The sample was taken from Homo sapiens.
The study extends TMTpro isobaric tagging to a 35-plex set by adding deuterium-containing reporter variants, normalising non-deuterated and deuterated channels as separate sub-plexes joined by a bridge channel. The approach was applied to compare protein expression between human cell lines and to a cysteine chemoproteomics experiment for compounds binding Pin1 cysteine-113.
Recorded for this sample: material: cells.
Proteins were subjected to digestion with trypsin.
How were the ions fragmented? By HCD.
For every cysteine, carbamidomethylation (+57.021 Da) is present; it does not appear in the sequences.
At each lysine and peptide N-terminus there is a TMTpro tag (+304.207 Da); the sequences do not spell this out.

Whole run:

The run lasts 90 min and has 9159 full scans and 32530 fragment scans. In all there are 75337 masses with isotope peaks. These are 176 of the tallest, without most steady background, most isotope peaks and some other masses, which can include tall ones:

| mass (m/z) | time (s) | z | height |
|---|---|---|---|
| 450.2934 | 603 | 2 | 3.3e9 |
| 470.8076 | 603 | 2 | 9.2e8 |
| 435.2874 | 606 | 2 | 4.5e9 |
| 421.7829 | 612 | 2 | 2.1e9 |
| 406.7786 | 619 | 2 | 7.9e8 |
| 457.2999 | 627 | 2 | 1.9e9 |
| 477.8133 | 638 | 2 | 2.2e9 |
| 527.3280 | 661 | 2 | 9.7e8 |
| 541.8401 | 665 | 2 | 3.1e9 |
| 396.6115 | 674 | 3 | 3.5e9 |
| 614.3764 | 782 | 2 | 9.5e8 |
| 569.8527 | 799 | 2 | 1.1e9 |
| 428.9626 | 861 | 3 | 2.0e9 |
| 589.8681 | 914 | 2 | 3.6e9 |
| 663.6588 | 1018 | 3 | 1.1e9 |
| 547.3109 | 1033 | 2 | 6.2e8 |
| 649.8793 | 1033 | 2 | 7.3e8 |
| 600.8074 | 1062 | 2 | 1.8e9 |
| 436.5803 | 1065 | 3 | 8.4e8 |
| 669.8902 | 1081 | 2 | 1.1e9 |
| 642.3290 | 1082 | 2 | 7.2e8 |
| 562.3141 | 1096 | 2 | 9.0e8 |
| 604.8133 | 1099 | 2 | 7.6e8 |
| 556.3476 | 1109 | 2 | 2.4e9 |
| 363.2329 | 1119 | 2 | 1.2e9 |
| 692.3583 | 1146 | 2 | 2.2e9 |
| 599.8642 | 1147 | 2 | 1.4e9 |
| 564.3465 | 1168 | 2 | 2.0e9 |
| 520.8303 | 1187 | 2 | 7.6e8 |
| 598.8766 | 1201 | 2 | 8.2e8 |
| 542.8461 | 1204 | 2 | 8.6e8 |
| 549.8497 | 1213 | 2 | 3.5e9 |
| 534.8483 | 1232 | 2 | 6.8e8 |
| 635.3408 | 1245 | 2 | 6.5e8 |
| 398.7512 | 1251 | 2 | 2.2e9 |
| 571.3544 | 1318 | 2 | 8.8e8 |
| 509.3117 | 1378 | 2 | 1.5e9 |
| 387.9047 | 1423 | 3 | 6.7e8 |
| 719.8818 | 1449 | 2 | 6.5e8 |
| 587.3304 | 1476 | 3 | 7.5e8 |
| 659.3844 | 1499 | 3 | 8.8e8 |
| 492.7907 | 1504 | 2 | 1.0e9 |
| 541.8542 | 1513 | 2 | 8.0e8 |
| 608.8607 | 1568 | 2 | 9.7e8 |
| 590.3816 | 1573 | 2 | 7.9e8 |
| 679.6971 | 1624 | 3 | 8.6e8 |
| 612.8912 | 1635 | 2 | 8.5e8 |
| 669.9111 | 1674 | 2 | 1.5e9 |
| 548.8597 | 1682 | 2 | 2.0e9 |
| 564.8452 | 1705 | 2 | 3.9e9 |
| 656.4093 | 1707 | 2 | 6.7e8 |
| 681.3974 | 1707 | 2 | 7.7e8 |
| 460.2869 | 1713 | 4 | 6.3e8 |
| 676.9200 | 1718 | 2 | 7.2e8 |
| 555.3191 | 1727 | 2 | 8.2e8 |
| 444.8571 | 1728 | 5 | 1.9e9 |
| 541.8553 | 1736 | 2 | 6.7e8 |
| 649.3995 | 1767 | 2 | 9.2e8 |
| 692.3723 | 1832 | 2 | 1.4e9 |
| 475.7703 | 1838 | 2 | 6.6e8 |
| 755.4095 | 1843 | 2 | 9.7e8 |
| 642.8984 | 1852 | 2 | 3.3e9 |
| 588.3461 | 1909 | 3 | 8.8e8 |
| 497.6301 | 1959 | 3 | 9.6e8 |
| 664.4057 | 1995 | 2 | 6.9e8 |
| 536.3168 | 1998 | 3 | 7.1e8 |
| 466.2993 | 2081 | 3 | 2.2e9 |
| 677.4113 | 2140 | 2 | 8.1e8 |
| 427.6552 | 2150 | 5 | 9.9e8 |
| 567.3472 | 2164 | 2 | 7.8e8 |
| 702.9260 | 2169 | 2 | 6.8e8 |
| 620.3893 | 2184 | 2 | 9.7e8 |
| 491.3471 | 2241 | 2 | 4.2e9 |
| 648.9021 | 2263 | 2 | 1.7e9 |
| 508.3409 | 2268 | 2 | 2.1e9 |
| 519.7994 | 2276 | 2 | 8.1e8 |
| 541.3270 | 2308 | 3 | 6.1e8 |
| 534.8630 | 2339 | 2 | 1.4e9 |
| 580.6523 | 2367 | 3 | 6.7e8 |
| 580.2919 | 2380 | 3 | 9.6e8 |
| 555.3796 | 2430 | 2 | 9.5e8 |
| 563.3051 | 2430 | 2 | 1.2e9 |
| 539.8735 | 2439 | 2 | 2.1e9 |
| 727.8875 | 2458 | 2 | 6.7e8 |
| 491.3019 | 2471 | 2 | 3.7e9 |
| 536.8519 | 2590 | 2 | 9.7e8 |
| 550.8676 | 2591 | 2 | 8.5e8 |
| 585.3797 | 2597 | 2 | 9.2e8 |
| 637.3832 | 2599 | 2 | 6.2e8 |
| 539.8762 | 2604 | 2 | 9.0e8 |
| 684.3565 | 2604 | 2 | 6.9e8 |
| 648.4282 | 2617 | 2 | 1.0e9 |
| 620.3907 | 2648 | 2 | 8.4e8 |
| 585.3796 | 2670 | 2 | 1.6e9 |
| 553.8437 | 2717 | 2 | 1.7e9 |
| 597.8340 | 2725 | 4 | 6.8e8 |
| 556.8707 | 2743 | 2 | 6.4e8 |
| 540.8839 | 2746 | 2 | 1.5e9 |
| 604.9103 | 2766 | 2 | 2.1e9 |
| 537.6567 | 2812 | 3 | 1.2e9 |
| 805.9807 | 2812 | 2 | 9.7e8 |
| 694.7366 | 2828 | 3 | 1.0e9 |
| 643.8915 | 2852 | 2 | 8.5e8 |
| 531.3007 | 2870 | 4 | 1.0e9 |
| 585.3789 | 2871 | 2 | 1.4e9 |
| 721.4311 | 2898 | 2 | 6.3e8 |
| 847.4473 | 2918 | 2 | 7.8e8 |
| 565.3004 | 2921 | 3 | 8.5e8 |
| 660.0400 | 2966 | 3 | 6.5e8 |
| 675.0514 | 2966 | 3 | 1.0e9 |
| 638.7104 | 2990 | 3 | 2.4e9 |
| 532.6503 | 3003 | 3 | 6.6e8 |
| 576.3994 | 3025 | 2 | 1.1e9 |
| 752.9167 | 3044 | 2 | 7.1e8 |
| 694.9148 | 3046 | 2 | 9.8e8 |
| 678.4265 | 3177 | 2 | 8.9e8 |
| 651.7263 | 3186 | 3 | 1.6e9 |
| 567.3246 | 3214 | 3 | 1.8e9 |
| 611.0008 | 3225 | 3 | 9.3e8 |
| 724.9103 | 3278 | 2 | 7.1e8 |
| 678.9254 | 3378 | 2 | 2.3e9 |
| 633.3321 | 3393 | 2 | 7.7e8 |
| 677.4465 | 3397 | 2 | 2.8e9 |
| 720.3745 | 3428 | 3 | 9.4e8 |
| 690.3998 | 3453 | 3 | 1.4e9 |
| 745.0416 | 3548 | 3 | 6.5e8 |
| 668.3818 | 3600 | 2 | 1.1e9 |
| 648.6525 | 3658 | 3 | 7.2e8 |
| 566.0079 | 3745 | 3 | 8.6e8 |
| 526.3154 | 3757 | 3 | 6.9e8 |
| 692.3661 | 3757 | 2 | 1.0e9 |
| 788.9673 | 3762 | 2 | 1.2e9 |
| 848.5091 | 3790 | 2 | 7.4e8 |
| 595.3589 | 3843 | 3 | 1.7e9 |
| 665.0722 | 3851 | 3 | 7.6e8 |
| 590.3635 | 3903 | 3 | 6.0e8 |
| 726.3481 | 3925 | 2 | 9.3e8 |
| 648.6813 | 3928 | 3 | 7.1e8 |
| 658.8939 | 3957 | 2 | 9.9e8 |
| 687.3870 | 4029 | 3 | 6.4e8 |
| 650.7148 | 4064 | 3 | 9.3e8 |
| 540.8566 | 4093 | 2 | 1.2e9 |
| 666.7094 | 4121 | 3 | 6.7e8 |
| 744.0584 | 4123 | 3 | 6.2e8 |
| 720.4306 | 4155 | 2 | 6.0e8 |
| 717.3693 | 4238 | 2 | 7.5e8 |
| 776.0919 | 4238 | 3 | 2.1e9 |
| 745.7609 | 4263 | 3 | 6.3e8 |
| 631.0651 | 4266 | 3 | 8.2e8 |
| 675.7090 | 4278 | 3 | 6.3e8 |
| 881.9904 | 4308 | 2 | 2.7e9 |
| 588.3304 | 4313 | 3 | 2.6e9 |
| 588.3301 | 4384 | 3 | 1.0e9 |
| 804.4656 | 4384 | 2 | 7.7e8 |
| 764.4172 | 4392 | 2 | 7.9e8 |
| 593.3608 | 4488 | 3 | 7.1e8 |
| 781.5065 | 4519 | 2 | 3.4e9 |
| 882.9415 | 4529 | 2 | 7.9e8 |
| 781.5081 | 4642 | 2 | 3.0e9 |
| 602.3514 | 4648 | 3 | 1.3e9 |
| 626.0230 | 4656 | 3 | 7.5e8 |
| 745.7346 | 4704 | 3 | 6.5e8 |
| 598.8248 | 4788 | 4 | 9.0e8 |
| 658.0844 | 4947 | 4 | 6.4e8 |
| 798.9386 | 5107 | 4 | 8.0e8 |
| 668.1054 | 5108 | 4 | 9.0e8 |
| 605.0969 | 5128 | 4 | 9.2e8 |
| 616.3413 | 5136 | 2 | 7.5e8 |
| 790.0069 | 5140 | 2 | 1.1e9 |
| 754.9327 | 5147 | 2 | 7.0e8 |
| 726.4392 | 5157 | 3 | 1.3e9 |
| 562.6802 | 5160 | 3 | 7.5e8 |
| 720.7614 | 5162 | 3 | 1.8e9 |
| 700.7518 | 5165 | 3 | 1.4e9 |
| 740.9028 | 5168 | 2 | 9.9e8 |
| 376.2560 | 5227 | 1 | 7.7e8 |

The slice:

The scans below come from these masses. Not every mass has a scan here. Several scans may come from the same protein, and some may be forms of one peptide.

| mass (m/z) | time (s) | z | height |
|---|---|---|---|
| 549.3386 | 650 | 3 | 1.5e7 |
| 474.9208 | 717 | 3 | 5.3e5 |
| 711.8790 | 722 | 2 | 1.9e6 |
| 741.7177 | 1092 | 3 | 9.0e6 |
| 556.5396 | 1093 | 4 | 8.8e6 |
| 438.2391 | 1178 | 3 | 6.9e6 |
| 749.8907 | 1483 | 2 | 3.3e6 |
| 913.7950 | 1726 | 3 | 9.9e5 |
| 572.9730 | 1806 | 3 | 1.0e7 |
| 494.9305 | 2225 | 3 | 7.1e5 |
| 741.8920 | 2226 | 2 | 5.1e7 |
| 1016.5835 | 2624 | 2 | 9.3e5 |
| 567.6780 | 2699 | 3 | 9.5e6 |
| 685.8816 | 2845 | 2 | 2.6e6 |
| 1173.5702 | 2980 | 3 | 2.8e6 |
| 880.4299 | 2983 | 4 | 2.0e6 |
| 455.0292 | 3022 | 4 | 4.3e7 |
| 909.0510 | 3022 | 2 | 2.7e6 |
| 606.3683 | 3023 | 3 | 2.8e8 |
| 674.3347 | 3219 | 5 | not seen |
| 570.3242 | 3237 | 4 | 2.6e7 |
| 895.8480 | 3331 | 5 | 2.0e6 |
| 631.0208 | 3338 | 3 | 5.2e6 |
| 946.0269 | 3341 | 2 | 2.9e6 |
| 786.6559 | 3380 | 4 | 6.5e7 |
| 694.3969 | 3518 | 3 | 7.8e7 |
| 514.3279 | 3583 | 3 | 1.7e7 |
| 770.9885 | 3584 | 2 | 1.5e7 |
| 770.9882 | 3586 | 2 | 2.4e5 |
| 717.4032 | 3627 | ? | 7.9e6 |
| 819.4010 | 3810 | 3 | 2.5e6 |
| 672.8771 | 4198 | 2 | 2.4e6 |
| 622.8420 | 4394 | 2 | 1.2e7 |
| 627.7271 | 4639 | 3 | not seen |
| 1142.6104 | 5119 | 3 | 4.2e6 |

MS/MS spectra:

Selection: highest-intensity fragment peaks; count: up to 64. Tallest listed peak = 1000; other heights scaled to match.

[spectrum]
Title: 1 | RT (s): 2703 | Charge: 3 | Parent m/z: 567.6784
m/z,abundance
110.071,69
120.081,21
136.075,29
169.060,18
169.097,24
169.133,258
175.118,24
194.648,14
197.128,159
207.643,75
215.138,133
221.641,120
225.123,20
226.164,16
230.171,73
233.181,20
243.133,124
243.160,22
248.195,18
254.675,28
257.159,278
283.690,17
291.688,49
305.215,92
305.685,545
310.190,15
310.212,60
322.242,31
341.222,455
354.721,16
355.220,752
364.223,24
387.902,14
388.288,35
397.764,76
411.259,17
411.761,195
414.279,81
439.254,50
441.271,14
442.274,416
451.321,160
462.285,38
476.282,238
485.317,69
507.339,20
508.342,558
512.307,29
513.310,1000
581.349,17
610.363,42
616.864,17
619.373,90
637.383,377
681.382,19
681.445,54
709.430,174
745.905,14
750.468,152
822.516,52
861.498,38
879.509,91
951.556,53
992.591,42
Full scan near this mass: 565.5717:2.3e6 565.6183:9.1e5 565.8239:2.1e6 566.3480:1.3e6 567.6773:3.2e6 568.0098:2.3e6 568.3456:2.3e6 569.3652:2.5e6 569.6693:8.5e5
Identified fragments: immonium H = 110.07 | AP internal = 169.10 | PV-CO internal = 169.13 | PV internal = 197.13 | LE-CO internal = 215.14 | b1++ = 221.64 | LE-H2O internal = 225.12 | y1++ = 226.16 | LE internal = 243.13 | y2++ = 254.68 | b2++ = 257.16 | cleaved tag = 305.22 | b3++ = 305.69 | y3-H2O++ = 310.19 | PVL internal = 310.21 | b4++ = 355.22 | b5++ = 411.76 | a1+ = 414.28 | PVLE internal = 439.25 | b1+ = 442.27 | y1+ = 451.32 | b6++ = 476.28 | a2+ = 485.32 | y2+ = 508.34 | b2+ = 513.31 | b3+ = 610.36 | y3-H2O+ = 619.37 | y3+ = 637.38 | PVLELE internal = 681.38 | b4+ = 709.43 | y4+ = 750.47 | b5+ = 822.52 | y5-H2O+ = 861.50 | y5+ = 879.51 | b6+ = 951.56 | y6+ = 992.59
Leading candidate: HAPVLELEGK
Conf.: 99%
Source protein: Adenylyl cyclase-associated protein 2 (CAP2, P40123)

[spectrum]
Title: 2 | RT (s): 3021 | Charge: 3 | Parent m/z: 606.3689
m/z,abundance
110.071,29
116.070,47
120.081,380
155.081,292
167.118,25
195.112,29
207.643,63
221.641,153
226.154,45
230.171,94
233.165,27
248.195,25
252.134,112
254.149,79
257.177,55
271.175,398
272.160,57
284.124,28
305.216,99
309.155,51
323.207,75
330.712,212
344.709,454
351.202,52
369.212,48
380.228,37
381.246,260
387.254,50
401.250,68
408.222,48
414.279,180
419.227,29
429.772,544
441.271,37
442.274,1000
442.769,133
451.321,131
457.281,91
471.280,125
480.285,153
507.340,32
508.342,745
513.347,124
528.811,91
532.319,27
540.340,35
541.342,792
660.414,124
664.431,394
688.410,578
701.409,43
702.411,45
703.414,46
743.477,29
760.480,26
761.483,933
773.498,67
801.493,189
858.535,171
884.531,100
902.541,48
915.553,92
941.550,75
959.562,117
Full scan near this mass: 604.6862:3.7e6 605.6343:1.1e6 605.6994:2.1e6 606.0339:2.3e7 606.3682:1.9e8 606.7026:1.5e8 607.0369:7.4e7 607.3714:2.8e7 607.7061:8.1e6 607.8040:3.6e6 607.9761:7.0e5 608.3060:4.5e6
Identified fragments: immonium H = 110.07 | immonium F = 120.08 | GP internal = 155.08 | PP-CO internal = 167.12 | PP internal = 195.11 | b1++ = 221.64 | GPP internal = 252.13 | PGV internal = 254.15 | b2++ = 271.18 | LTG internal = 272.16 | cleaved tag = 305.22 | GPPG internal = 309.16 | b3++ = 344.71 | PPGV internal = 351.20 | LTGP internal = 369.21 | y5++ = 381.25 | b4++ = 401.25 | PPGVG internal = 408.22 | a1+ = 414.28 | FLTG internal = 419.23 | y6++ = 429.77 | b1+ = 442.27 | b5-H2O++ = 442.77 | y1+ = 451.32 | b6-H2O++ = 471.28 | b6++ = 480.29 | y2+ = 508.34 | a2+ = 513.35 | b7++ = 528.81 | b2+ = 541.34 | a3+ = 660.41 | y4+ = 664.43 | b3+ = 688.41 | y5+ = 761.48 | a4+ = 773.50 | b4+ = 801.49 | y6+ = 858.54 | b5-H2O+ = 884.53 | b5+ = 902.54 | y7+ = 915.55 | b6-H2O+ = 941.55 | b6+ = 959.56
Leading candidate: HVFLTGPPGVGK
Conf.: 99%
Source protein: Cancer-related nucleoside-triphosphatase (NTPCR, Q9BSD7)

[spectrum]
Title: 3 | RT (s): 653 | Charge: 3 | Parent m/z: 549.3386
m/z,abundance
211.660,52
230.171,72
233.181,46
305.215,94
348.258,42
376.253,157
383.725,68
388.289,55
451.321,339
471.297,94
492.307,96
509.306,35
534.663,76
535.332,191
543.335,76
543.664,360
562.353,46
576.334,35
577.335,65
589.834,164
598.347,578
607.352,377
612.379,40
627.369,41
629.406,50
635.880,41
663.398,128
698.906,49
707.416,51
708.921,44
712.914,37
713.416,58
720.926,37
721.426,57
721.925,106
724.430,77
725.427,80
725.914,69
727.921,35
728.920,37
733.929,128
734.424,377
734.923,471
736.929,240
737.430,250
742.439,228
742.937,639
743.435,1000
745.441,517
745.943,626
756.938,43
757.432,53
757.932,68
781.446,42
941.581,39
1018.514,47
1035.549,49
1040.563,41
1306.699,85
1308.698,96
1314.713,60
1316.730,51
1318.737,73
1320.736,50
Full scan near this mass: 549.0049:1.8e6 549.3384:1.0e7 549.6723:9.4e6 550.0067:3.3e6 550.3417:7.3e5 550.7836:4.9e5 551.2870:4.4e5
Identified fragments: cleaved tag = 305.22 | a1+ = 348.26 | b1+ = 376.25 | y1+ = 451.32 | b6++ = 492.31 | y6++ = 509.31 | prec-H2O+++ = 543.34 | prec-NH3+++ = 543.66 | b8-NH3++ = 589.83 | b8++ = 598.35 | b3-NH3+ = 612.38 | y8-NH3++ = 627.37 | b3+ = 629.41 | y8++ = 635.88 | y3+ = 663.40
Leading candidate: APRPTRPDK
Conf.: 95%
Source protein: Large ribosomal subunit protein eL15 (RPL15, P61313)

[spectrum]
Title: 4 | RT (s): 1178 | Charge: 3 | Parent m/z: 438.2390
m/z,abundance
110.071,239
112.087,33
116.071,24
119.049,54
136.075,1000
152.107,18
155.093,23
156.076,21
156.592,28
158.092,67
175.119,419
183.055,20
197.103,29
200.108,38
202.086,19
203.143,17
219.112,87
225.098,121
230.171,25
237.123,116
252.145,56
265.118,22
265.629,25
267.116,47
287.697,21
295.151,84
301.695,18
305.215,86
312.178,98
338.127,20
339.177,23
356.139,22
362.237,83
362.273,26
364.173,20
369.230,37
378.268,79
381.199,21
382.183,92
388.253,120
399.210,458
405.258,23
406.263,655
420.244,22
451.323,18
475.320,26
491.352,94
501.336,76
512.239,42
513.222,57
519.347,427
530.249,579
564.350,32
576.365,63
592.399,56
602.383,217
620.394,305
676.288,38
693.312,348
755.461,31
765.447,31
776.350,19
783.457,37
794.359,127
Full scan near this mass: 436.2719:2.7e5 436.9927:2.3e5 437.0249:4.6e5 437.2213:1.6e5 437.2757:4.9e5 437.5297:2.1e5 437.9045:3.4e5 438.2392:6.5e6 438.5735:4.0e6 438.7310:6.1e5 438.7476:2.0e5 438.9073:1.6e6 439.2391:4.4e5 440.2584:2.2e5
Identified fragments: immonium H = 110.07 | immonium R-NH3 = 112.09 | immonium Y = 136.08 | y2++ = 156.59 | y1-NH3+ = 158.09 | y1+ = 175.12 | SH-CO internal = 197.10 | y3++ = 200.11 | SH internal = 225.10 | TY-CO internal = 237.12 | TY internal = 265.12 | y4++ = 265.63 | y2-NH3+ = 295.15 | cleaved tag = 305.22 | y2+ = 312.18 | MSH-H2O internal = 338.13 | MSH internal = 356.14 | a1+ = 378.27 | y3-H2O+ = 381.20 | y3-NH3+ = 382.18 | y3+ = 399.21 | b1+ = 406.26 | a2+ = 491.35 | b2-H2O+ = 501.34 | y4-H2O+ = 512.24 | y4-NH3+ = 513.22 | b2+ = 519.35 | y4+ = 530.25 | a3+ = 592.40 | b3-H2O+ = 602.38 | b3+ = 620.39 | y5-NH3+ = 676.29 | y5+ = 693.31 | a4+ = 755.46 | b4-H2O+ = 765.45 | y6-H2O+ = 776.35 | b4+ = 783.46 | y6+ = 794.36
Leading candidate: TLTYMSHR
Conf.: 99%
Source protein: Polycomb protein SUZ12 (SUZ12, Q15022)

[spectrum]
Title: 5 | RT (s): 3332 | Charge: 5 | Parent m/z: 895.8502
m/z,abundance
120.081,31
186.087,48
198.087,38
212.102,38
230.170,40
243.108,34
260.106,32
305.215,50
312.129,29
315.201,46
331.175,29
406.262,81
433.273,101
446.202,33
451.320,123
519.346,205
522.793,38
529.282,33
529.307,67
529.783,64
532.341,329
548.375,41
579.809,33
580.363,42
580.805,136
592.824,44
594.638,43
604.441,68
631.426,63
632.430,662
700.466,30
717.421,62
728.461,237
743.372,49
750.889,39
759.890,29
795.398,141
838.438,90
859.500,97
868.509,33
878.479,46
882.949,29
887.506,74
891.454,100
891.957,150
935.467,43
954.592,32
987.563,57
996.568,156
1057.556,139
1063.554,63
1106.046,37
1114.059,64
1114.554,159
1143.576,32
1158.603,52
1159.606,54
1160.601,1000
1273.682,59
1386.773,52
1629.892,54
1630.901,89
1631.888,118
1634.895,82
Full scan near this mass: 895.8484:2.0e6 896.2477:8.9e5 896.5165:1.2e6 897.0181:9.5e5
Identified fragments: no ion series assigned
Leading candidate: no reliable match

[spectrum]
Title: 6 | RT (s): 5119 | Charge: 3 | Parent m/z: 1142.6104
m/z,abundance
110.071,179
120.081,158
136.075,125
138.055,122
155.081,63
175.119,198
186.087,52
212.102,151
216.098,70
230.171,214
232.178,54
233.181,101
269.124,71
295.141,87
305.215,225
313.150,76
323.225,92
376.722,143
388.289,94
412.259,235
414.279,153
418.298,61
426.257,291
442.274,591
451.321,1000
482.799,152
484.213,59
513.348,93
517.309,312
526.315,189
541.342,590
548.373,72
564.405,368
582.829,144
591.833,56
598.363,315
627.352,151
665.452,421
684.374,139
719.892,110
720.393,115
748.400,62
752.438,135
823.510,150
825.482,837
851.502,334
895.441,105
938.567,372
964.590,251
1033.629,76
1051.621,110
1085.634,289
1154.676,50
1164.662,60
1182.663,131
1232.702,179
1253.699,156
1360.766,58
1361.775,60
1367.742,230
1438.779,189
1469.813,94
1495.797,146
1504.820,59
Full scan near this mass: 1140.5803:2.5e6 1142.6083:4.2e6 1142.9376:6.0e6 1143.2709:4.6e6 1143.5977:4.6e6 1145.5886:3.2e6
Identified fragments: immonium H = 110.07 | immonium F = 120.08 | GP internal = 155.08 | AN internal = 186.09 | PN internal = 212.10 | NT internal = 216.10 | GPN internal = 269.12 | PNT-H2O internal = 295.14 | cleaved tag = 305.22 | PNT internal = 313.15 | b5++ = 376.72 | a1+ = 414.28 | b6++ = 426.26 | b1+ = 442.27 | y1+ = 451.32 | b7++ = 482.80 | PNTNG internal = 484.21 | a2+ = 513.35 | b8-H2O++ = 517.31 | b8++ = 526.32 | b2+ = 541.34 | y2+ = 564.41 | b9-H2O++ = 582.83 | b9++ = 591.83 | b3+ = 598.36 | b10++ = 627.35 | y3+ = 665.45 | b11++ = 684.37 | b12++ = 719.89 | b12++ M+1 = 720.39 | b13++ = 748.40 | b5+ = 752.44 | a6+ = 823.51 | y4+ = 825.48 | b6+ = 851.50 | y5+ = 938.57 | b7+ = 964.59 | b8+ = 1051.62 | y6+ = 1085.63 | b9-H2O+ = 1164.66 | b9+ = 1182.66 | y7+ = 1232.70 | b10+ = 1253.70 | y8+ = 1360.77 | y8+ M+1 = 1361.78 | b11+ = 1367.74 | b12+ = 1438.78 | b13+ = 1495.80 | y10+ = 1504.82
Leading candidate: HVGPGVLSMANAGPNTNGSQFFICTIK
Conf.: 90%
Source protein: Peptidyl-prolyl cis-trans isomerase F, mitochondrial (PPIF, P30405)

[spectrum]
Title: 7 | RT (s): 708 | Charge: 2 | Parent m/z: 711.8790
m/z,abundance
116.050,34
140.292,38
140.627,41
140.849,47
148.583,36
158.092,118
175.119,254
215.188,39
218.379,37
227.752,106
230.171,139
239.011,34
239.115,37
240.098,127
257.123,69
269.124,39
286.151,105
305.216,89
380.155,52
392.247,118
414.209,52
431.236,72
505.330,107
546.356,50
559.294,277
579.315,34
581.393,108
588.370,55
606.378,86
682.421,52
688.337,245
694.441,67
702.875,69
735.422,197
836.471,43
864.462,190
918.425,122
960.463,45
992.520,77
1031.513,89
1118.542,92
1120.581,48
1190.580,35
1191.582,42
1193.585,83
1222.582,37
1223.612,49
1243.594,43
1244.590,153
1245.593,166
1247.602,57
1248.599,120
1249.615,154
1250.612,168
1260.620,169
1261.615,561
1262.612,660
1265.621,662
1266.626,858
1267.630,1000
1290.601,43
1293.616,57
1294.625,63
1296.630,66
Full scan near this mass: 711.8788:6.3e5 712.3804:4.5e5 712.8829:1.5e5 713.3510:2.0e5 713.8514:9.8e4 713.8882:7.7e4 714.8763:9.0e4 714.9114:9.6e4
Identified fragments: y1-NH3+ = 158.09 | y1+ = 175.12 | y2-NH3+ = 286.15 | cleaved tag = 305.22 | b1+ = 392.25 | y3-NH3+ = 414.21 | y3+ = 431.24 | b2+ = 505.33 | y4+ = 559.29 | b3-H2O+ = 588.37 | b3+ = 606.38 | y5+ = 688.34 | prec-H2O++ = 702.88 | b4+ = 735.42 | a5+ = 836.47 | b5+ = 864.46 | y7+ = 918.43 | b6+ = 992.52 | y8+ = 1031.51 | b7+ = 1120.58
Leading candidate: SLTEEQQQR
Conf.: 99%
Source protein: TIMELESS-interacting protein (TIPIN, Q9BVW5)

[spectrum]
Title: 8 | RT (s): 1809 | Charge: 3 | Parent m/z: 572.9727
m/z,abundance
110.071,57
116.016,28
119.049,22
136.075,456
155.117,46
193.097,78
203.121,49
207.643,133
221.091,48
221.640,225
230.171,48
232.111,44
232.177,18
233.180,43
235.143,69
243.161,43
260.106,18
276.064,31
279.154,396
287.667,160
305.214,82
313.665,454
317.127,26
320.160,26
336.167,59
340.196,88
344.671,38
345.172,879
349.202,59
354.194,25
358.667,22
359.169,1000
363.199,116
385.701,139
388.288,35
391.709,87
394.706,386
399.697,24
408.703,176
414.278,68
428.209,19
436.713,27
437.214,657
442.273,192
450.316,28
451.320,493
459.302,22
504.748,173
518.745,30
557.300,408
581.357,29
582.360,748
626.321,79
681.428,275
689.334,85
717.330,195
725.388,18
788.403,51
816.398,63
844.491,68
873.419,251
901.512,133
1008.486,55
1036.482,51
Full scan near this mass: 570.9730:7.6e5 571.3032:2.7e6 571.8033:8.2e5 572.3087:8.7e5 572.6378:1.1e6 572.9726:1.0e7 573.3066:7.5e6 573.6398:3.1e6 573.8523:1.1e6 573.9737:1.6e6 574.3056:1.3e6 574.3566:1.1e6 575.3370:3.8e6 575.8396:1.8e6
Identified fragments: immonium H = 110.07 | immonium Y = 136.08 | GY-CO internal = 193.10 | GY internal = 221.09 | b1++ = 221.64 | CV-CO internal = 232.11 | CV internal = 260.11 | DC internal = 276.06 | b2++ = 279.15 | cleaved tag = 305.21 | CVG internal = 317.13 | VGY internal = 320.16 | b3++ = 359.17 | b4-H2O++ = 399.70 | b4++ = 408.70 | a1+ = 414.28 | b5-H2O++ = 428.21 | b5++ = 437.21 | b1+ = 442.27 | y1+ = 451.32 | b6++ = 518.75 | b2+ = 557.30 | y2+ = 582.36 | y3+ = 681.43 | a3+ = 689.33 | b3+ = 717.33 | a4+ = 788.40 | b4+ = 816.40 | y4+ = 844.49 | b5+ = 873.42 | y5+ = 901.51 | a6+ = 1008.49 | b6+ = 1036.48
Leading candidate: HDCVGYVMK
Conf.: 99%
Source protein: Ubiquitin carboxyl-terminal hydrolase 11 (USP11, P51784)

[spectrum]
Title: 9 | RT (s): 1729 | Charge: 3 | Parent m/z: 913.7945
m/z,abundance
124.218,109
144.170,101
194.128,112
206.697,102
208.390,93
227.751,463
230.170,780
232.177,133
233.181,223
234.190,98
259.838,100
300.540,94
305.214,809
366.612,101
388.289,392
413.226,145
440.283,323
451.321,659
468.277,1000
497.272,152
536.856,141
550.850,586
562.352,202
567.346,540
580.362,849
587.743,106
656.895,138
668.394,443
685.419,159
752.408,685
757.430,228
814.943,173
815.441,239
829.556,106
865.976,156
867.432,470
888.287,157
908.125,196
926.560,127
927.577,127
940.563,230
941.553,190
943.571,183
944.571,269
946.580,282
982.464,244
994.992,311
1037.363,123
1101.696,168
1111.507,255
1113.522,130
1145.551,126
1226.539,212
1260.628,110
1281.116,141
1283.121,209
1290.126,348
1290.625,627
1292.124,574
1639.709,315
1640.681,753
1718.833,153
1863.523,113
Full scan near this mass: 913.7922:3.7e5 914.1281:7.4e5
Identified fragments: cleaved tag = 305.21 | a1+ = 440.28 | y1+ = 451.32 | b1+ = 468.28 | b4++ = 550.85 | y2-H2O+ = 562.35 | b2+ = 567.35 | y2+ = 580.36 | b3+ = 668.39 | y4+ = 752.41 | b8++ = 757.43 | b9++ = 814.94 | b9++ M+1 = 815.44 | y5+ = 867.43 | prec-NH3+++ = 908.13 | y6+ = 982.46 | y7+ = 1111.51 | y8+ = 1226.54
Leading candidate: YVTKPNSDDEDDGDEK
Conf.: 99%
Source protein: Ubiquitin carboxyl-terminal hydrolase 11 (USP11, P51784)

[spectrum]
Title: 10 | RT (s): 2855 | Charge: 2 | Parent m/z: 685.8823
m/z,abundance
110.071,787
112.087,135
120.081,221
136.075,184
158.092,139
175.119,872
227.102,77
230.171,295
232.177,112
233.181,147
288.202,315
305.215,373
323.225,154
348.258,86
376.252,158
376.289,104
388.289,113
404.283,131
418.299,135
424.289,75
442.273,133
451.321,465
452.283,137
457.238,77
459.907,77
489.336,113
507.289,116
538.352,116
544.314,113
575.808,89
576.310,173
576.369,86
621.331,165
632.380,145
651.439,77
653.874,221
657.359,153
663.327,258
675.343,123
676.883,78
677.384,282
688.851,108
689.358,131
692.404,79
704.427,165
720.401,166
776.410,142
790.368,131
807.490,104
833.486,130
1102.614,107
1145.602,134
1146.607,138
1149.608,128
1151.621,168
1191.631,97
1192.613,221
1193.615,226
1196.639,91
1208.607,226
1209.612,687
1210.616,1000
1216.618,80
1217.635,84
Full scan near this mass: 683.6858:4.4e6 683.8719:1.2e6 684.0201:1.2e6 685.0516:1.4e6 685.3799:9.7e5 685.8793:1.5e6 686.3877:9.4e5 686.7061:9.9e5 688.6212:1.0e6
Identified fragments: immonium R-NH3 = 112.09 | immonium Y = 136.08 | y1-NH3+ = 158.09 | y1+ = 175.12 | cleaved tag = 305.22 | a1+ = 348.26 | b1+ = 376.25 | b2+ = 489.34 | b3+ = 576.37 | prec-H2O++ = 676.88 | b4+ = 704.43 | b8+ = 1196.64
Leading candidate: ALSQYLTDR
Conf.: 55%
Source protein: Perforin-1 (PRF1, P14222), if the peptide is right

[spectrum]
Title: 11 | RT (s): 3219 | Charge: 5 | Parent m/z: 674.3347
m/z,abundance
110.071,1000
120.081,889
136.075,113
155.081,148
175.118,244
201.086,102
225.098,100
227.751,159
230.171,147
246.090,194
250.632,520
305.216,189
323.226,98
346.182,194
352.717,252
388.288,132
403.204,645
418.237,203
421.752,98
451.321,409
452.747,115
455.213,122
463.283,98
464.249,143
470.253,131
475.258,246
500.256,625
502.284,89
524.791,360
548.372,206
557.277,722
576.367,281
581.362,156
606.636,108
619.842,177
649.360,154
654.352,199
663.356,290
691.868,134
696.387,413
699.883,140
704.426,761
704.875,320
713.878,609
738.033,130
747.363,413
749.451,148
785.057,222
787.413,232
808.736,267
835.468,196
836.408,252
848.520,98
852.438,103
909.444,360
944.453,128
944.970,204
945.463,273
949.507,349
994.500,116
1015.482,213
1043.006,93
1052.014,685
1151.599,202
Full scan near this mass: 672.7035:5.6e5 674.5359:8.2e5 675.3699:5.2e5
Identified fragments: immonium H = 110.07 | immonium F = 120.08 | GP internal = 155.08 | y1+ = 175.12 | y6++ = 250.63 | cleaved tag = 305.22 | y4+ = 346.18 | y5+ = 403.20 | b4++ = 421.75 | y6+ = 500.26 | y7+ = 557.28 | b15+++ = 606.64 | b10++ = 619.84 | b11-H2O++ = 654.35 | b11++ = 663.36 | b12-H2O++ = 704.88 | b12++ = 713.88 | b19+++ = 747.36 | b20+++ = 785.06 | b13++ = 787.41 | b21+++ = 808.74 | b15++ = 909.44 | y11+ = 944.45 | b16++ = 944.97 | b16++ M+1 = 945.46 | b17++ = 994.50 | y12+ = 1015.48 | b18-H2O++ = 1043.01 | b18++ = 1052.01
Leading candidate: HMLRPAGGGGSTFEDAVDHLATASQGPGGGGR
Conf.: 99%
Source protein: TBC1 domain family member 25 (TBC1D25, Q3MII6)

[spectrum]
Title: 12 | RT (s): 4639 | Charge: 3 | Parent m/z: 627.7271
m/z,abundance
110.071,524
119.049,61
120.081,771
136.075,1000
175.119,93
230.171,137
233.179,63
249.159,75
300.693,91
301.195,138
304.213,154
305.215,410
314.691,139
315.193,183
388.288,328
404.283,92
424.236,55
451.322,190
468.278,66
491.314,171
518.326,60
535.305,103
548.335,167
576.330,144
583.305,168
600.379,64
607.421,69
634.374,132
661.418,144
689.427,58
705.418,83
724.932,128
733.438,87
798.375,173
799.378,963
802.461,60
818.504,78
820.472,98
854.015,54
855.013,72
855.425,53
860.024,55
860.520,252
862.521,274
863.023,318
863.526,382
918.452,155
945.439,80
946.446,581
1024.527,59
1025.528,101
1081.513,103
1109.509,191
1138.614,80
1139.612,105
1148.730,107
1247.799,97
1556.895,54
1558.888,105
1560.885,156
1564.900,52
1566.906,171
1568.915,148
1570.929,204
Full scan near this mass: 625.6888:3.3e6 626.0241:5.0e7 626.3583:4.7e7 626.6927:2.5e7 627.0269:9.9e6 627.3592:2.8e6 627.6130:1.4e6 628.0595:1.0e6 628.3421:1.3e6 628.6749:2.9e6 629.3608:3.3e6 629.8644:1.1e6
Identified fragments: y2++ = 304.21 | cleaved tag = 305.22 | y1+ = 451.32 | b2+ = 535.31 | y2+ = 607.42 | b3+ = 634.37 | y3-NH3+ = 705.42 | b4+ = 733.44 | b5-H2O+ = 802.46 | y4-NH3+ = 818.50 | b5+ = 820.47 | y7+ = 1148.73 | y8+ = 1247.80
Leading candidate: TEVVSLLLDRK
Conf.: 90%
Source protein: Ankyrin repeat domain-containing protein 17 (ANKRD17, O75179)

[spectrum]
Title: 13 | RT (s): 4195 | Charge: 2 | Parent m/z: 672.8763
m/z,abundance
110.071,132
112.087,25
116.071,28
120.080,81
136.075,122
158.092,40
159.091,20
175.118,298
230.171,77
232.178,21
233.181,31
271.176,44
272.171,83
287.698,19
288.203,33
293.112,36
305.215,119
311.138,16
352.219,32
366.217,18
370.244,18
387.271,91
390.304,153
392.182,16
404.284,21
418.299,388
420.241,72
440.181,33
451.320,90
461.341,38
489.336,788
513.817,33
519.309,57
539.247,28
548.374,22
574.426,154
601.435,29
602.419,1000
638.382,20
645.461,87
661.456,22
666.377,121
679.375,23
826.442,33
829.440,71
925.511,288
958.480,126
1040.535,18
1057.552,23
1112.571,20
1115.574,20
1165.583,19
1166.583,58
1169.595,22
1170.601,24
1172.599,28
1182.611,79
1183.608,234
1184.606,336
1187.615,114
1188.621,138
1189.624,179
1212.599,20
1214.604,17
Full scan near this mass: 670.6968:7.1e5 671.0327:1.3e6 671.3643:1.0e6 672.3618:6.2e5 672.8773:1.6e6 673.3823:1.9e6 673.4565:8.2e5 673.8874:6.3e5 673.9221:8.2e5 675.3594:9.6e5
Identified fragments: immonium R-NH3 = 112.09 | immonium F = 120.08 | immonium Y = 136.08 | y1-NH3+ = 158.09 | y1+ = 175.12 | y2-NH3+ = 271.18 | y2+ = 288.20 | cleaved tag = 305.22 | y3-NH3+ = 370.24 | y3+ = 387.27 | YEV internal = 392.18 | b1+ = 420.24 | FYE internal = 440.18 | b2+ = 519.31 | VFYE internal = 539.25 | a3+ = 638.38 | b3+ = 666.38 | y5+ = 679.38 | y6+ = 826.44 | b4+ = 829.44 | y7+ = 925.51 | b5+ = 958.48 | b6+ = 1057.55
Leading candidate: DVFYEVLR
Conf.: 99%
Source protein: Codanin-1 (CDAN1, Q8IWY9)

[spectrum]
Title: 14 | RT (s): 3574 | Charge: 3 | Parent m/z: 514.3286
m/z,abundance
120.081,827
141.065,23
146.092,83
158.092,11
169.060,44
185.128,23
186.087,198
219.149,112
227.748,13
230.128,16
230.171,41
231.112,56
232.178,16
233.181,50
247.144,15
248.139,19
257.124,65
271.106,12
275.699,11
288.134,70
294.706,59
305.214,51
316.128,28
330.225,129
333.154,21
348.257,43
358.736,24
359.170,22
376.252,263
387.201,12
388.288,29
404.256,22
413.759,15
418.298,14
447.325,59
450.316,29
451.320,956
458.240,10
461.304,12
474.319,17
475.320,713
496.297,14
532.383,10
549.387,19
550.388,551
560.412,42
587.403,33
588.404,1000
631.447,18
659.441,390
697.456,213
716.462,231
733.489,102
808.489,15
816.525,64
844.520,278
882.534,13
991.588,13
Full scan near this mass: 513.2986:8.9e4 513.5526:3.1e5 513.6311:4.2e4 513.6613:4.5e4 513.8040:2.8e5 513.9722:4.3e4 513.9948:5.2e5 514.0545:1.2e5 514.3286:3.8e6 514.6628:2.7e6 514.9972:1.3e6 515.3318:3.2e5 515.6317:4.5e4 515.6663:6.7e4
Identified fragments: immonium F = 120.08 | GQ-CO internal = 158.09 | LA internal = 185.13 | GQ internal = 186.09 | FV-CO internal = 219.15 | FV internal = 247.14 | AGQ internal = 257.12 | y2++ = 275.70 | cleaved tag = 305.21 | GQF internal = 333.15 | a1+ = 348.26 | b1+ = 376.25 | a2+ = 447.33 | y1+ = 451.32 | b2+ = 475.32 | y2+ = 550.39 | a3+ = 560.41 | b3+ = 588.40 | a4+ = 631.45 | b4+ = 659.44 | y3+ = 697.46 | b5+ = 716.46 | y4-NH3+ = 808.49 | a6+ = 816.53 | b6+ = 844.52 | y5+ = 882.53 | b7+ = 991.59
Leading candidate: AVLAGQFVK
Conf.: 99%
Source protein: Mucosa-associated lymphoid tissue lymphoma translocation protein 1 (MALT1, Q9UDY8)

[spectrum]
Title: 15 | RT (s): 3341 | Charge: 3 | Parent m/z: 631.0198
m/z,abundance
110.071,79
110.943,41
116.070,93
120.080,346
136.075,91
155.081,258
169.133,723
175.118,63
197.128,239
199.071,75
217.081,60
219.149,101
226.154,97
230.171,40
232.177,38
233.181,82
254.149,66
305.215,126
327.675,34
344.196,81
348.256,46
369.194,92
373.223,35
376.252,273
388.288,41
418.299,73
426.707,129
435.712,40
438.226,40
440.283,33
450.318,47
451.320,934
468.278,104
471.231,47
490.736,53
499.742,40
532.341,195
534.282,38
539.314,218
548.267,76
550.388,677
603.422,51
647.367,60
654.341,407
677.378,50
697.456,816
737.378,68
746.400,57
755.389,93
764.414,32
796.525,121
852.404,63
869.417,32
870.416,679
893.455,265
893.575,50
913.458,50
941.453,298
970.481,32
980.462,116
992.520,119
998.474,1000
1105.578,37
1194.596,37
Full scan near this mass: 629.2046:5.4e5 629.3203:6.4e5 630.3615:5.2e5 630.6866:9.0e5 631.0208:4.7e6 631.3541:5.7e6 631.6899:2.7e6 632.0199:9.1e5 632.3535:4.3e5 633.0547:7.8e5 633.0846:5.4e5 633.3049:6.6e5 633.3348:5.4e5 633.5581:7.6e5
Identified fragments: immonium F = 120.08 | immonium Y = 136.08 | GP internal = 155.08 | PV-CO internal = 169.13 | PV internal = 197.13 | DT-H2O internal = 199.07 | DT internal = 217.08 | GPV internal = 254.15 | cleaved tag = 305.22 | PVF internal = 344.20 | a1+ = 348.26 | b1+ = 376.25 | y1+ = 451.32 | b2+ = 539.31 | y2+ = 550.39 | b3+ = 654.34 | y3+ = 697.46 | b4-H2O+ = 737.38 | b4+ = 755.39 | y4+ = 796.53 | b5-H2O+ = 852.40 | b5+ = 870.42 | y5+ = 893.58 | a6+ = 913.46 | b6+ = 941.45 | a7+ = 970.48 | b7-H2O+ = 980.46 | b7+ = 998.47 | b9+ = 1194.60
Leading candidate: AYDTDAGPVFVK
Conf.: 99%
Source protein: Fructosamine-3-kinase (FN3K, Q9H479)

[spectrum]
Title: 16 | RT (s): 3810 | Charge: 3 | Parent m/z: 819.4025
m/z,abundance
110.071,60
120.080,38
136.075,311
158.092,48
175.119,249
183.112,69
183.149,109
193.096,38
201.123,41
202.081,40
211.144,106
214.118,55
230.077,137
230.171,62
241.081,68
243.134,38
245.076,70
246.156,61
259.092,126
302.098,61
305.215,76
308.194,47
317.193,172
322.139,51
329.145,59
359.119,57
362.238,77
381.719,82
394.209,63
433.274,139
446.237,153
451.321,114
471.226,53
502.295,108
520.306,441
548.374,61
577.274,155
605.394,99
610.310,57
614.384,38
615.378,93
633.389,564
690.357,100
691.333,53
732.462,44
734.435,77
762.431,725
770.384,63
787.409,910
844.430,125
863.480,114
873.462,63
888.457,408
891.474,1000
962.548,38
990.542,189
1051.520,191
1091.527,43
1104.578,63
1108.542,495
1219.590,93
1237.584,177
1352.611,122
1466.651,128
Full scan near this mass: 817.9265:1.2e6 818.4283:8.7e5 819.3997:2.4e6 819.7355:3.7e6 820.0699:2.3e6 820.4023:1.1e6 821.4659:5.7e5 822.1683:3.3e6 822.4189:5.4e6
Identified fragments: immonium Y = 136.08 | y1-NH3+ = 158.09 | y1+ = 175.12 | SL-H2O internal = 183.11 | PL-CO internal = 183.15 | SL internal = 201.12 | ND-CO internal = 202.08 | PL internal = 211.14 | VN internal = 214.12 | ND internal = 230.08 | EE-H2O internal = 241.08 | LE internal = 243.13 | DE internal = 245.08 | y2+ = 246.16 | EE internal = 259.09 | DEG internal = 302.10 | cleaved tag = 305.22 | y3+ = 317.19 | GYT internal = 322.14 | VND internal = 329.15 | NDE internal = 359.12 | b1+ = 362.24 | y7++ = 394.21 | b2+ = 433.27 | y4+ = 446.24 | PLME internal = 471.23 | b3-H2O+ = 502.30 | b3+ = 520.31 | y5+ = 577.27 | a4+ = 605.39 | b4-H2O+ = 615.38 | b4+ = 633.39 | y6+ = 690.36 | a5+ = 734.44 | b5+ = 762.43 | y7-NH3+ = 770.38 | y7+ = 787.41 | a6+ = 863.48 | b6-H2O+ = 873.46 | y8+ = 888.46 | b6+ = 891.47 | a7+ = 962.55 | b7+ = 990.54 | y9+ = 1051.52 | y10-NH3+ = 1091.53 | b8+ = 1104.58 | y10+ = 1108.54 | y11+ = 1237.58 | y12+ = 1352.61 | y13+ = 1466.65
Leading candidate: GASLEEVNDEGYTPLMEAAR
Conf.: 99%
Source protein: Ankyrin repeat domain-containing protein 17 (ANKRD17, O75179)

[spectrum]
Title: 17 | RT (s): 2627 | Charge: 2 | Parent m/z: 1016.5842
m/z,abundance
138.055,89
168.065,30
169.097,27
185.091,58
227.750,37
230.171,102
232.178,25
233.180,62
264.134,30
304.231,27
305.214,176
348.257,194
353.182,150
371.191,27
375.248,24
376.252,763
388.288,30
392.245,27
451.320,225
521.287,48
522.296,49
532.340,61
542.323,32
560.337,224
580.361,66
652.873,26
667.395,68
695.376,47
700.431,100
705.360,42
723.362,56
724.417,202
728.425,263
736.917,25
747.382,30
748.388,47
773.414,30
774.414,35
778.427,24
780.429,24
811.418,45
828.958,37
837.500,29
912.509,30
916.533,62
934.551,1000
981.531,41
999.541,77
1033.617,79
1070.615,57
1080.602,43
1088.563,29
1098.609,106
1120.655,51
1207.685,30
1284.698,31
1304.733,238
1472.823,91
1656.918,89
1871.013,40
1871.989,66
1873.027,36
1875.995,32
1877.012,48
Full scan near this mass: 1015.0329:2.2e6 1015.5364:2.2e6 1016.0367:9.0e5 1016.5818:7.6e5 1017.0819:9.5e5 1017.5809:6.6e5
Identified fragments: PA internal = 169.10 | PS internal = 185.09 | cleaved tag = 305.21 | a1+ = 348.26 | PSPA internal = 353.18 | PSSV internal = 371.19 | b1+ = 376.25 | y1+ = 451.32 | a3+ = 532.34 | b3-H2O+ = 542.32 | b3+ = 560.34 | y2+ = 580.36 | y10++ = 652.87 | y3+ = 667.40 | a5+ = 700.43 | y4+ = 724.42 | b5+ = 728.43 | y12++ = 736.92 | y13++ = 780.43 | y14++ = 828.96 | y5+ = 837.50 | b7+ = 912.51 | y6-H2O+ = 916.53 | y6+ = 934.55 | b8-H2O+ = 981.53 | b8+ = 999.54 | y7+ = 1033.62 | a9+ = 1070.62 | b9-H2O+ = 1080.60 | b9+ = 1098.61 | y8+ = 1120.66 | y9+ = 1207.69 | y10+ = 1304.73 | y12+ = 1472.82 | y14+ = 1656.92
Leading candidate: APSPAPSSVPLGSEK
Conf.: 99%
Source protein: Ankyrin repeat domain-containing protein 17 (ANKRD17, O75179)

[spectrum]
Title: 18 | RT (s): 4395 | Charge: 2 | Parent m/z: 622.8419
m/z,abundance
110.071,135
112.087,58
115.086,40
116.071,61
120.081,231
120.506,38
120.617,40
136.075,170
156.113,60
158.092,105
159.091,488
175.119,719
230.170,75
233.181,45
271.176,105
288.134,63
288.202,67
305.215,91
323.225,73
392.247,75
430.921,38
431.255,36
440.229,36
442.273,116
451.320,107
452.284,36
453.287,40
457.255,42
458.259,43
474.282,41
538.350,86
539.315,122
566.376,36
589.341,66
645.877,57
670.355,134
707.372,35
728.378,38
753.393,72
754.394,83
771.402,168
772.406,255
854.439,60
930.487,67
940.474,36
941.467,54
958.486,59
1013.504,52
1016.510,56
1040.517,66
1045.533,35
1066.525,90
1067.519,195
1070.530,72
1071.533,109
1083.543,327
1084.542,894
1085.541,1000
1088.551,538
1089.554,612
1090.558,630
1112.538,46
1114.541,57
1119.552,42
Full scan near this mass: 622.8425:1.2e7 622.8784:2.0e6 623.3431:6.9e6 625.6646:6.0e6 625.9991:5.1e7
Identified fragments: immonium R-NH3 = 112.09 | immonium F = 120.08 | y1-NH3+ = 158.09 | immonium W = 159.09 | y1+ = 175.12 | y2-NH3+ = 271.18 | y2+ = 288.20 | cleaved tag = 305.22 | b1+ = 392.25 | y3-NH3+ = 457.26 | y3+ = 474.28 | b2+ = 539.32 | b3+ = 670.36 | b4-H2O+ = 753.39 | b4+ = 771.40
Leading candidate: SFMTWLR
Conf.: 99%
Source protein: Mediator of RNA polymerase II transcription subunit 27 (MED27, Q6P2C8)

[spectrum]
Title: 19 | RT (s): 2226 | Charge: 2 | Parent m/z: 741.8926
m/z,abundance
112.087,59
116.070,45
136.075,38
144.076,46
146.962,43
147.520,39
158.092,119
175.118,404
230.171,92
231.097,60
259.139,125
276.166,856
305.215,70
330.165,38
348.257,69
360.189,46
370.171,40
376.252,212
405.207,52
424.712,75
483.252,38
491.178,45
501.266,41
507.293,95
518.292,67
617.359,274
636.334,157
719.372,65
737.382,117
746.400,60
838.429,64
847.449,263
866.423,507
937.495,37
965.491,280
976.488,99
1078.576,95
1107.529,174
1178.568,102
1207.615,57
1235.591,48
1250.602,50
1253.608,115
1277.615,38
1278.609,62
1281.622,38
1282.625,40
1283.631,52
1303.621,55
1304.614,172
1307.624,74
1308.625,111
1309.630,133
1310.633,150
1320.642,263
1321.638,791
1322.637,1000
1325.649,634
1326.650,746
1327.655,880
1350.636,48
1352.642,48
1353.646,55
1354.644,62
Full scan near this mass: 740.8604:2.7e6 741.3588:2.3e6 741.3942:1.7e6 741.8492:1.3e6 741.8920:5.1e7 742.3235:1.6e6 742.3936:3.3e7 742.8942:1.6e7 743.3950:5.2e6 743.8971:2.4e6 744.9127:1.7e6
Identified fragments: immonium R-NH3 = 112.09 | y1-NH3+ = 158.09 | y1+ = 175.12 | y2-NH3+ = 259.14 | y2+ = 276.17 | cleaved tag = 305.22 | TEV internal = 330.17 | a1+ = 348.26 | b1+ = 376.25 | y3+ = 405.21 | METE internal = 491.18 | y4-NH3+ = 501.27 | b2+ = 507.29 | y4+ = 518.29 | y5+ = 617.36 | b3+ = 636.33 | b4-H2O+ = 719.37 | b4+ = 737.38 | y6+ = 746.40 | a5+ = 838.43 | y7+ = 847.45 | b5+ = 866.42 | a6+ = 937.50 | b6+ = 965.49 | y8+ = 976.49 | b7+ = 1078.58 | y9+ = 1107.53 | b8+ = 1207.62
Leading candidate: AMETEVLETR
Conf.: 99%
Source protein: Cleavage stimulation factor subunit 2 tau variant (CSTF2T, Q9H0L4)

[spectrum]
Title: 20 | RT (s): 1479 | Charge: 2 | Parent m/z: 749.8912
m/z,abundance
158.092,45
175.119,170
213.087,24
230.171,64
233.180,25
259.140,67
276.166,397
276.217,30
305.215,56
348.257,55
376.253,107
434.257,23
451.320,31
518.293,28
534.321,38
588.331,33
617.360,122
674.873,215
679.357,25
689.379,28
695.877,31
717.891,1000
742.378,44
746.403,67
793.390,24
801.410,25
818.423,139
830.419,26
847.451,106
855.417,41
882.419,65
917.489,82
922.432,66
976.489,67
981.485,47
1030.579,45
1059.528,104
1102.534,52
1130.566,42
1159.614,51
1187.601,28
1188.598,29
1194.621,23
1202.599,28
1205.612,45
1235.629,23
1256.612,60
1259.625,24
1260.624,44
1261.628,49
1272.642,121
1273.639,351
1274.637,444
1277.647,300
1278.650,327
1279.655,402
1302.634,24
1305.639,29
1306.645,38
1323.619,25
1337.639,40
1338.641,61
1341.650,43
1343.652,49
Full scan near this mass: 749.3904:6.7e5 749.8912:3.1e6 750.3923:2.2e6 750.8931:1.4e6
Relative to scan 19, the neutral mass is about 16.00 Da heavier. Recurring here: scan 19's b1+, y1+, y2+, y4+, y5+, y6+, y7+ and y8+. Shifted by that mass: that scan's b5+ to 882.42, b6+ to 981.49.
Identified fragments: y1-NH3+ = 158.09 | y1+ = 175.12 | y2-NH3+ = 259.14 | y2+ = 276.17 | cleaved tag = 305.22 | a1+ = 348.26 | b1+ = 376.25 | y4+ = 518.29 | b3-CH4SO+ = 588.33 | y5+ = 617.36 | b4-CH4SO+ = 689.38 | prec-CH4SO++ = 717.89 | y6+ = 746.40 | b5-CH4SO+ = 818.42 | y7-NH3+ = 830.42 | y7+ = 847.45 | b5+ = 882.42 | b6-CH4SO+ = 917.49 | y8+ = 976.49 | b6+ = 981.49 | b7-CH4SO+ = 1030.58 | y9-CH4SO+ = 1059.53 | b8-CH4SO+ = 1159.61 | b8-H2O+ = 1205.61 | b9-H2O+ = 1306.65
Leading candidate: AM[+15.9949]ETEVLETR
Conf.: 99%
Source protein: Cleavage stimulation factor subunit 2 tau variant (CSTF2T, Q9H0L4)

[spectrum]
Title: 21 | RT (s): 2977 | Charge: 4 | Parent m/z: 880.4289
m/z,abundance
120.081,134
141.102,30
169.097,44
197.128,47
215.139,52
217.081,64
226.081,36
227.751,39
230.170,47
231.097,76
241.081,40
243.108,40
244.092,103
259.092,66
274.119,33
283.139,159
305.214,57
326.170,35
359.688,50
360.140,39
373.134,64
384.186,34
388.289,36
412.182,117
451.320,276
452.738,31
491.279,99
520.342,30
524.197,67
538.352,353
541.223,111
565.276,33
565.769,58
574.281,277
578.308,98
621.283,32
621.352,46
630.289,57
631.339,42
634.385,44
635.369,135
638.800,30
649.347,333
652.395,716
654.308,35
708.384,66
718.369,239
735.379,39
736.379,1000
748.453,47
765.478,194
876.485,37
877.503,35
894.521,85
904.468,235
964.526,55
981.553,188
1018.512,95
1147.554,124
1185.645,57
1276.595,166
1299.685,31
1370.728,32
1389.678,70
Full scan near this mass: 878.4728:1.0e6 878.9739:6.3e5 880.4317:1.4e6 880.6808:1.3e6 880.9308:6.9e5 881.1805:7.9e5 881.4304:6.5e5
Identified fragments: immonium F = 120.08 | PA-CO internal = 141.10 | PA internal = 169.10 | IT-H2O internal = 197.13 | IT internal = 215.14 | ES internal = 217.08 | NE-H2O internal = 226.08 | TE internal = 231.10 | EE-H2O internal = 241.08 | QN internal = 243.11 | NE internal = 244.09 | EE internal = 259.09 | PAN internal = 283.14 | cleaved tag = 305.21 | TEE internal = 360.14 | NEE internal = 373.13 | PANE internal = 412.18 | y1+ = 451.32 | b2+ = 491.28 | y2-H2O+ = 520.34 | y2+ = 538.35 | PANEE internal = 541.22 | b3+ = 578.31 | a4+ = 621.35 | b4-H2O+ = 631.34 | y3-H2O+ = 634.39 | y3-NH3+ = 635.37 | b4+ = 649.35 | y3+ = 652.40 | PANEEI internal = 654.31 | a5+ = 708.38 | b5-H2O+ = 718.37 | b5+ = 736.38 | y4-NH3+ = 748.45 | y4+ = 765.48 | y5+ = 894.52 | b7+ = 904.47 | y6-NH3+ = 964.53 | y6+ = 981.55 | b8+ = 1018.51 | b9+ = 1147.55 | y8+ = 1185.65 | b10+ = 1276.60 | y9+ = 1299.69 | y10+ = 1370.73 | b11+ = 1389.68
Leading candidate: GESASPANEEITEEQNGTANGFSEINSK
Conf.: 99%
Source protein: Polycomb protein SUZ12 (SUZ12, Q15022)

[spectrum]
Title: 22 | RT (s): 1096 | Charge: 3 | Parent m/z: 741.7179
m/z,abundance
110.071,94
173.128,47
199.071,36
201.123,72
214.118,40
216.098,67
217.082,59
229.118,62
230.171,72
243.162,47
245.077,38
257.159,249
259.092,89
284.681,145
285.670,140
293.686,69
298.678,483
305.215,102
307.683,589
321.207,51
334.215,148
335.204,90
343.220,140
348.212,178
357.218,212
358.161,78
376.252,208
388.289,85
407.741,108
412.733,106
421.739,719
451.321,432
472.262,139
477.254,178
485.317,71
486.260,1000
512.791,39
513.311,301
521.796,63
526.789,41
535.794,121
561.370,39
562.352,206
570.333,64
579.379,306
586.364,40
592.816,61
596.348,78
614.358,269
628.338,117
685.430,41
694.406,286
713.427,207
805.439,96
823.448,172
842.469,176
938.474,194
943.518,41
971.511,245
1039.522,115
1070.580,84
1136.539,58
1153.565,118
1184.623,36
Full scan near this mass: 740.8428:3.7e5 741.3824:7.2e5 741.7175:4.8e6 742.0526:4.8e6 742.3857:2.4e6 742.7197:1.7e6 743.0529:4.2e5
Identified fragments: immonium H = 110.07 | TV-CO internal = 173.13 | TD-H2O internal = 199.07 | TV internal = 201.12 | VN internal = 214.12 | NT internal = 216.10 | TD internal = 217.08 | VE internal = 229.12 | DE internal = 245.08 | b2++ = 257.16 | EE internal = 259.09 | b3-H2O++ = 298.68 | cleaved tag = 305.22 | b3++ = 307.68 | b4-H2O++ = 348.21 | b4++ = 357.22 | VEE internal = 358.16 | b1+ = 376.25 | b5-H2O++ = 412.73 | b5++ = 421.74 | y1+ = 451.32 | b6-H2O++ = 477.25 | a2+ = 485.32 | b6++ = 486.26 | b2+ = 513.31 | b7-H2O++ = 526.79 | b7++ = 535.79 | y2-H2O+ = 561.37 | y2-NH3+ = 562.35 | y2+ = 579.38 | a3+ = 586.36 | b8++ = 592.82 | b3-H2O+ = 596.35 | b3+ = 614.36 | a4+ = 685.43 | y3+ = 694.41 | b4+ = 713.43 | y4-H2O+ = 805.44 | y4+ = 823.45 | b5+ = 842.47 | y5+ = 938.47 | a6+ = 943.52 | b6+ = 971.51 | y6+ = 1039.52 | b7+ = 1070.58 | y7-NH3+ = 1136.54 | y7+ = 1153.57 | b8+ = 1184.62
Leading candidate: AHTVEEVNTDEDQK
Conf.: 99%
Source protein: TIMELESS-interacting protein (TIPIN, Q9BVW5)

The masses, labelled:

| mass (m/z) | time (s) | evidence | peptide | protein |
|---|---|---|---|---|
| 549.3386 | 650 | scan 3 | APRPTRPDK | RPL15 |
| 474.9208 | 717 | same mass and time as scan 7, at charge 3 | SLTEEQQQR | TIPIN |
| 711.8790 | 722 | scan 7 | SLTEEQQQR | TIPIN |
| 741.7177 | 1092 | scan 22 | AHTVEEVNTDEDQK | TIPIN |
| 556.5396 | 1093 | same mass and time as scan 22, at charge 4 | AHTVEEVNTDEDQK | TIPIN |
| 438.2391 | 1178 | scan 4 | TLTYMSHR | SUZ12 |
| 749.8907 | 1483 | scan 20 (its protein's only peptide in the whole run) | AM[+15.9949]ETEVLETR | CSTF2T (rests on one peptide) |
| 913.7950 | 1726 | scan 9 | YVTKPNSDDEDDGDEK | USP11 |
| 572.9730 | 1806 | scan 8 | HDCVGYVMK | USP11 |
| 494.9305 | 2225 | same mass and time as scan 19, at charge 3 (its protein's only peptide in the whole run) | AMETEVLETR | CSTF2T (rests on one peptide) |
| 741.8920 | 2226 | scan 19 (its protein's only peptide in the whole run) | AMETEVLETR | CSTF2T (rests on one peptide) |
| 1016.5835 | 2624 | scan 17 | APSPAPSSVPLGSEK | ANKRD17 |
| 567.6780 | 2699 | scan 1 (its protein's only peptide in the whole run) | HAPVLELEGK | CAP2 (rests on one peptide) |
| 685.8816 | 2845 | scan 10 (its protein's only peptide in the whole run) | ALSQYLTDR (uncertain) | PRF1, if the peptide is right (rests on one peptide) |
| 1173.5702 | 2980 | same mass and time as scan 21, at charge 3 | GESASPANEEITEEQNGTANGFSEINSK | SUZ12 |
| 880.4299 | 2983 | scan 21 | GESASPANEEITEEQNGTANGFSEINSK | SUZ12 |
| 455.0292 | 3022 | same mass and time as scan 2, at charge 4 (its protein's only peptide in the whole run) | HVFLTGPPGVGK | NTPCR (rests on one peptide) |
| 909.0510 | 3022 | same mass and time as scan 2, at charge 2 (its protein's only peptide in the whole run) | HVFLTGPPGVGK | NTPCR (rests on one peptide) |
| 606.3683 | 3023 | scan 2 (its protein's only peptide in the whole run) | HVFLTGPPGVGK | NTPCR (rests on one peptide) |
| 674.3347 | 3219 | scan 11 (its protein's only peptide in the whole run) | HMLRPAGGGGSTFEDAVDHLATASQGPGGGGR | TBC1D25 (rests on one peptide) |
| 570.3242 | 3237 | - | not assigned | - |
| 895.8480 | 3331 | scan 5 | not assigned | - |
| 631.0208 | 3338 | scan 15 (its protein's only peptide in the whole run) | AYDTDAGPVFVK | FN3K (rests on one peptide) |
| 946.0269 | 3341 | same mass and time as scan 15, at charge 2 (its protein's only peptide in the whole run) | AYDTDAGPVFVK | FN3K (rests on one peptide) |
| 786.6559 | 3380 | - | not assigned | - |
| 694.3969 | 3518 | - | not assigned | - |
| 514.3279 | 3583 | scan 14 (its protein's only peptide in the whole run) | AVLAGQFVK | MALT1 (rests on one peptide) |
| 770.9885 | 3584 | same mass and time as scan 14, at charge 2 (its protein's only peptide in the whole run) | AVLAGQFVK | MALT1 (rests on one peptide) |
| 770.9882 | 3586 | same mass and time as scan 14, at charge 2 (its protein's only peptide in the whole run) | AVLAGQFVK | MALT1 (rests on one peptide) |
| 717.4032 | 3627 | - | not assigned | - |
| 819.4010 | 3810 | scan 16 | GASLEEVNDEGYTPLMEAAR | ANKRD17 |
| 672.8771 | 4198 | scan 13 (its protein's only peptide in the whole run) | DVFYEVLR | CDAN1 (rests on one peptide) |
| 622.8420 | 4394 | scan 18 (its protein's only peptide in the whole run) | SFMTWLR | MED27 (rests on one peptide) |
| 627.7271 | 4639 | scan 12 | TEVVSLLLDRK | ANKRD17 |
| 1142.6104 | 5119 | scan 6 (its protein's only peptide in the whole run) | HVGPGVLSMANAGPNTNGSQFFICTIK | PPIF (rests on one peptide) |

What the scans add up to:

- Scans 4 and 21: 2 peptides of Polycomb protein SUZ12 (SUZ12, Q15022). These scans cover residues 114-121 and 691-718 of its 739 residues.
- Scans 7 and 22: 2 peptides of TIMELESS-interacting protein (TIPIN, Q9BVW5). These scans cover residues 194-202 and 236-249 of its 301 residues.
- Scans 8 and 9: 2 peptides of Ubiquitin carboxyl-terminal hydrolase 11 (USP11, P51784). These scans cover residues 642-657 and 767-775 of its 963 residues.
- Scans 12, 16 and 17: 3 peptides of Ankyrin repeat domain-containing protein 17 (ANKRD17, O75179). These scans cover residues 490-509, 1265-1275 and 2399-2413 of its 2603 residues.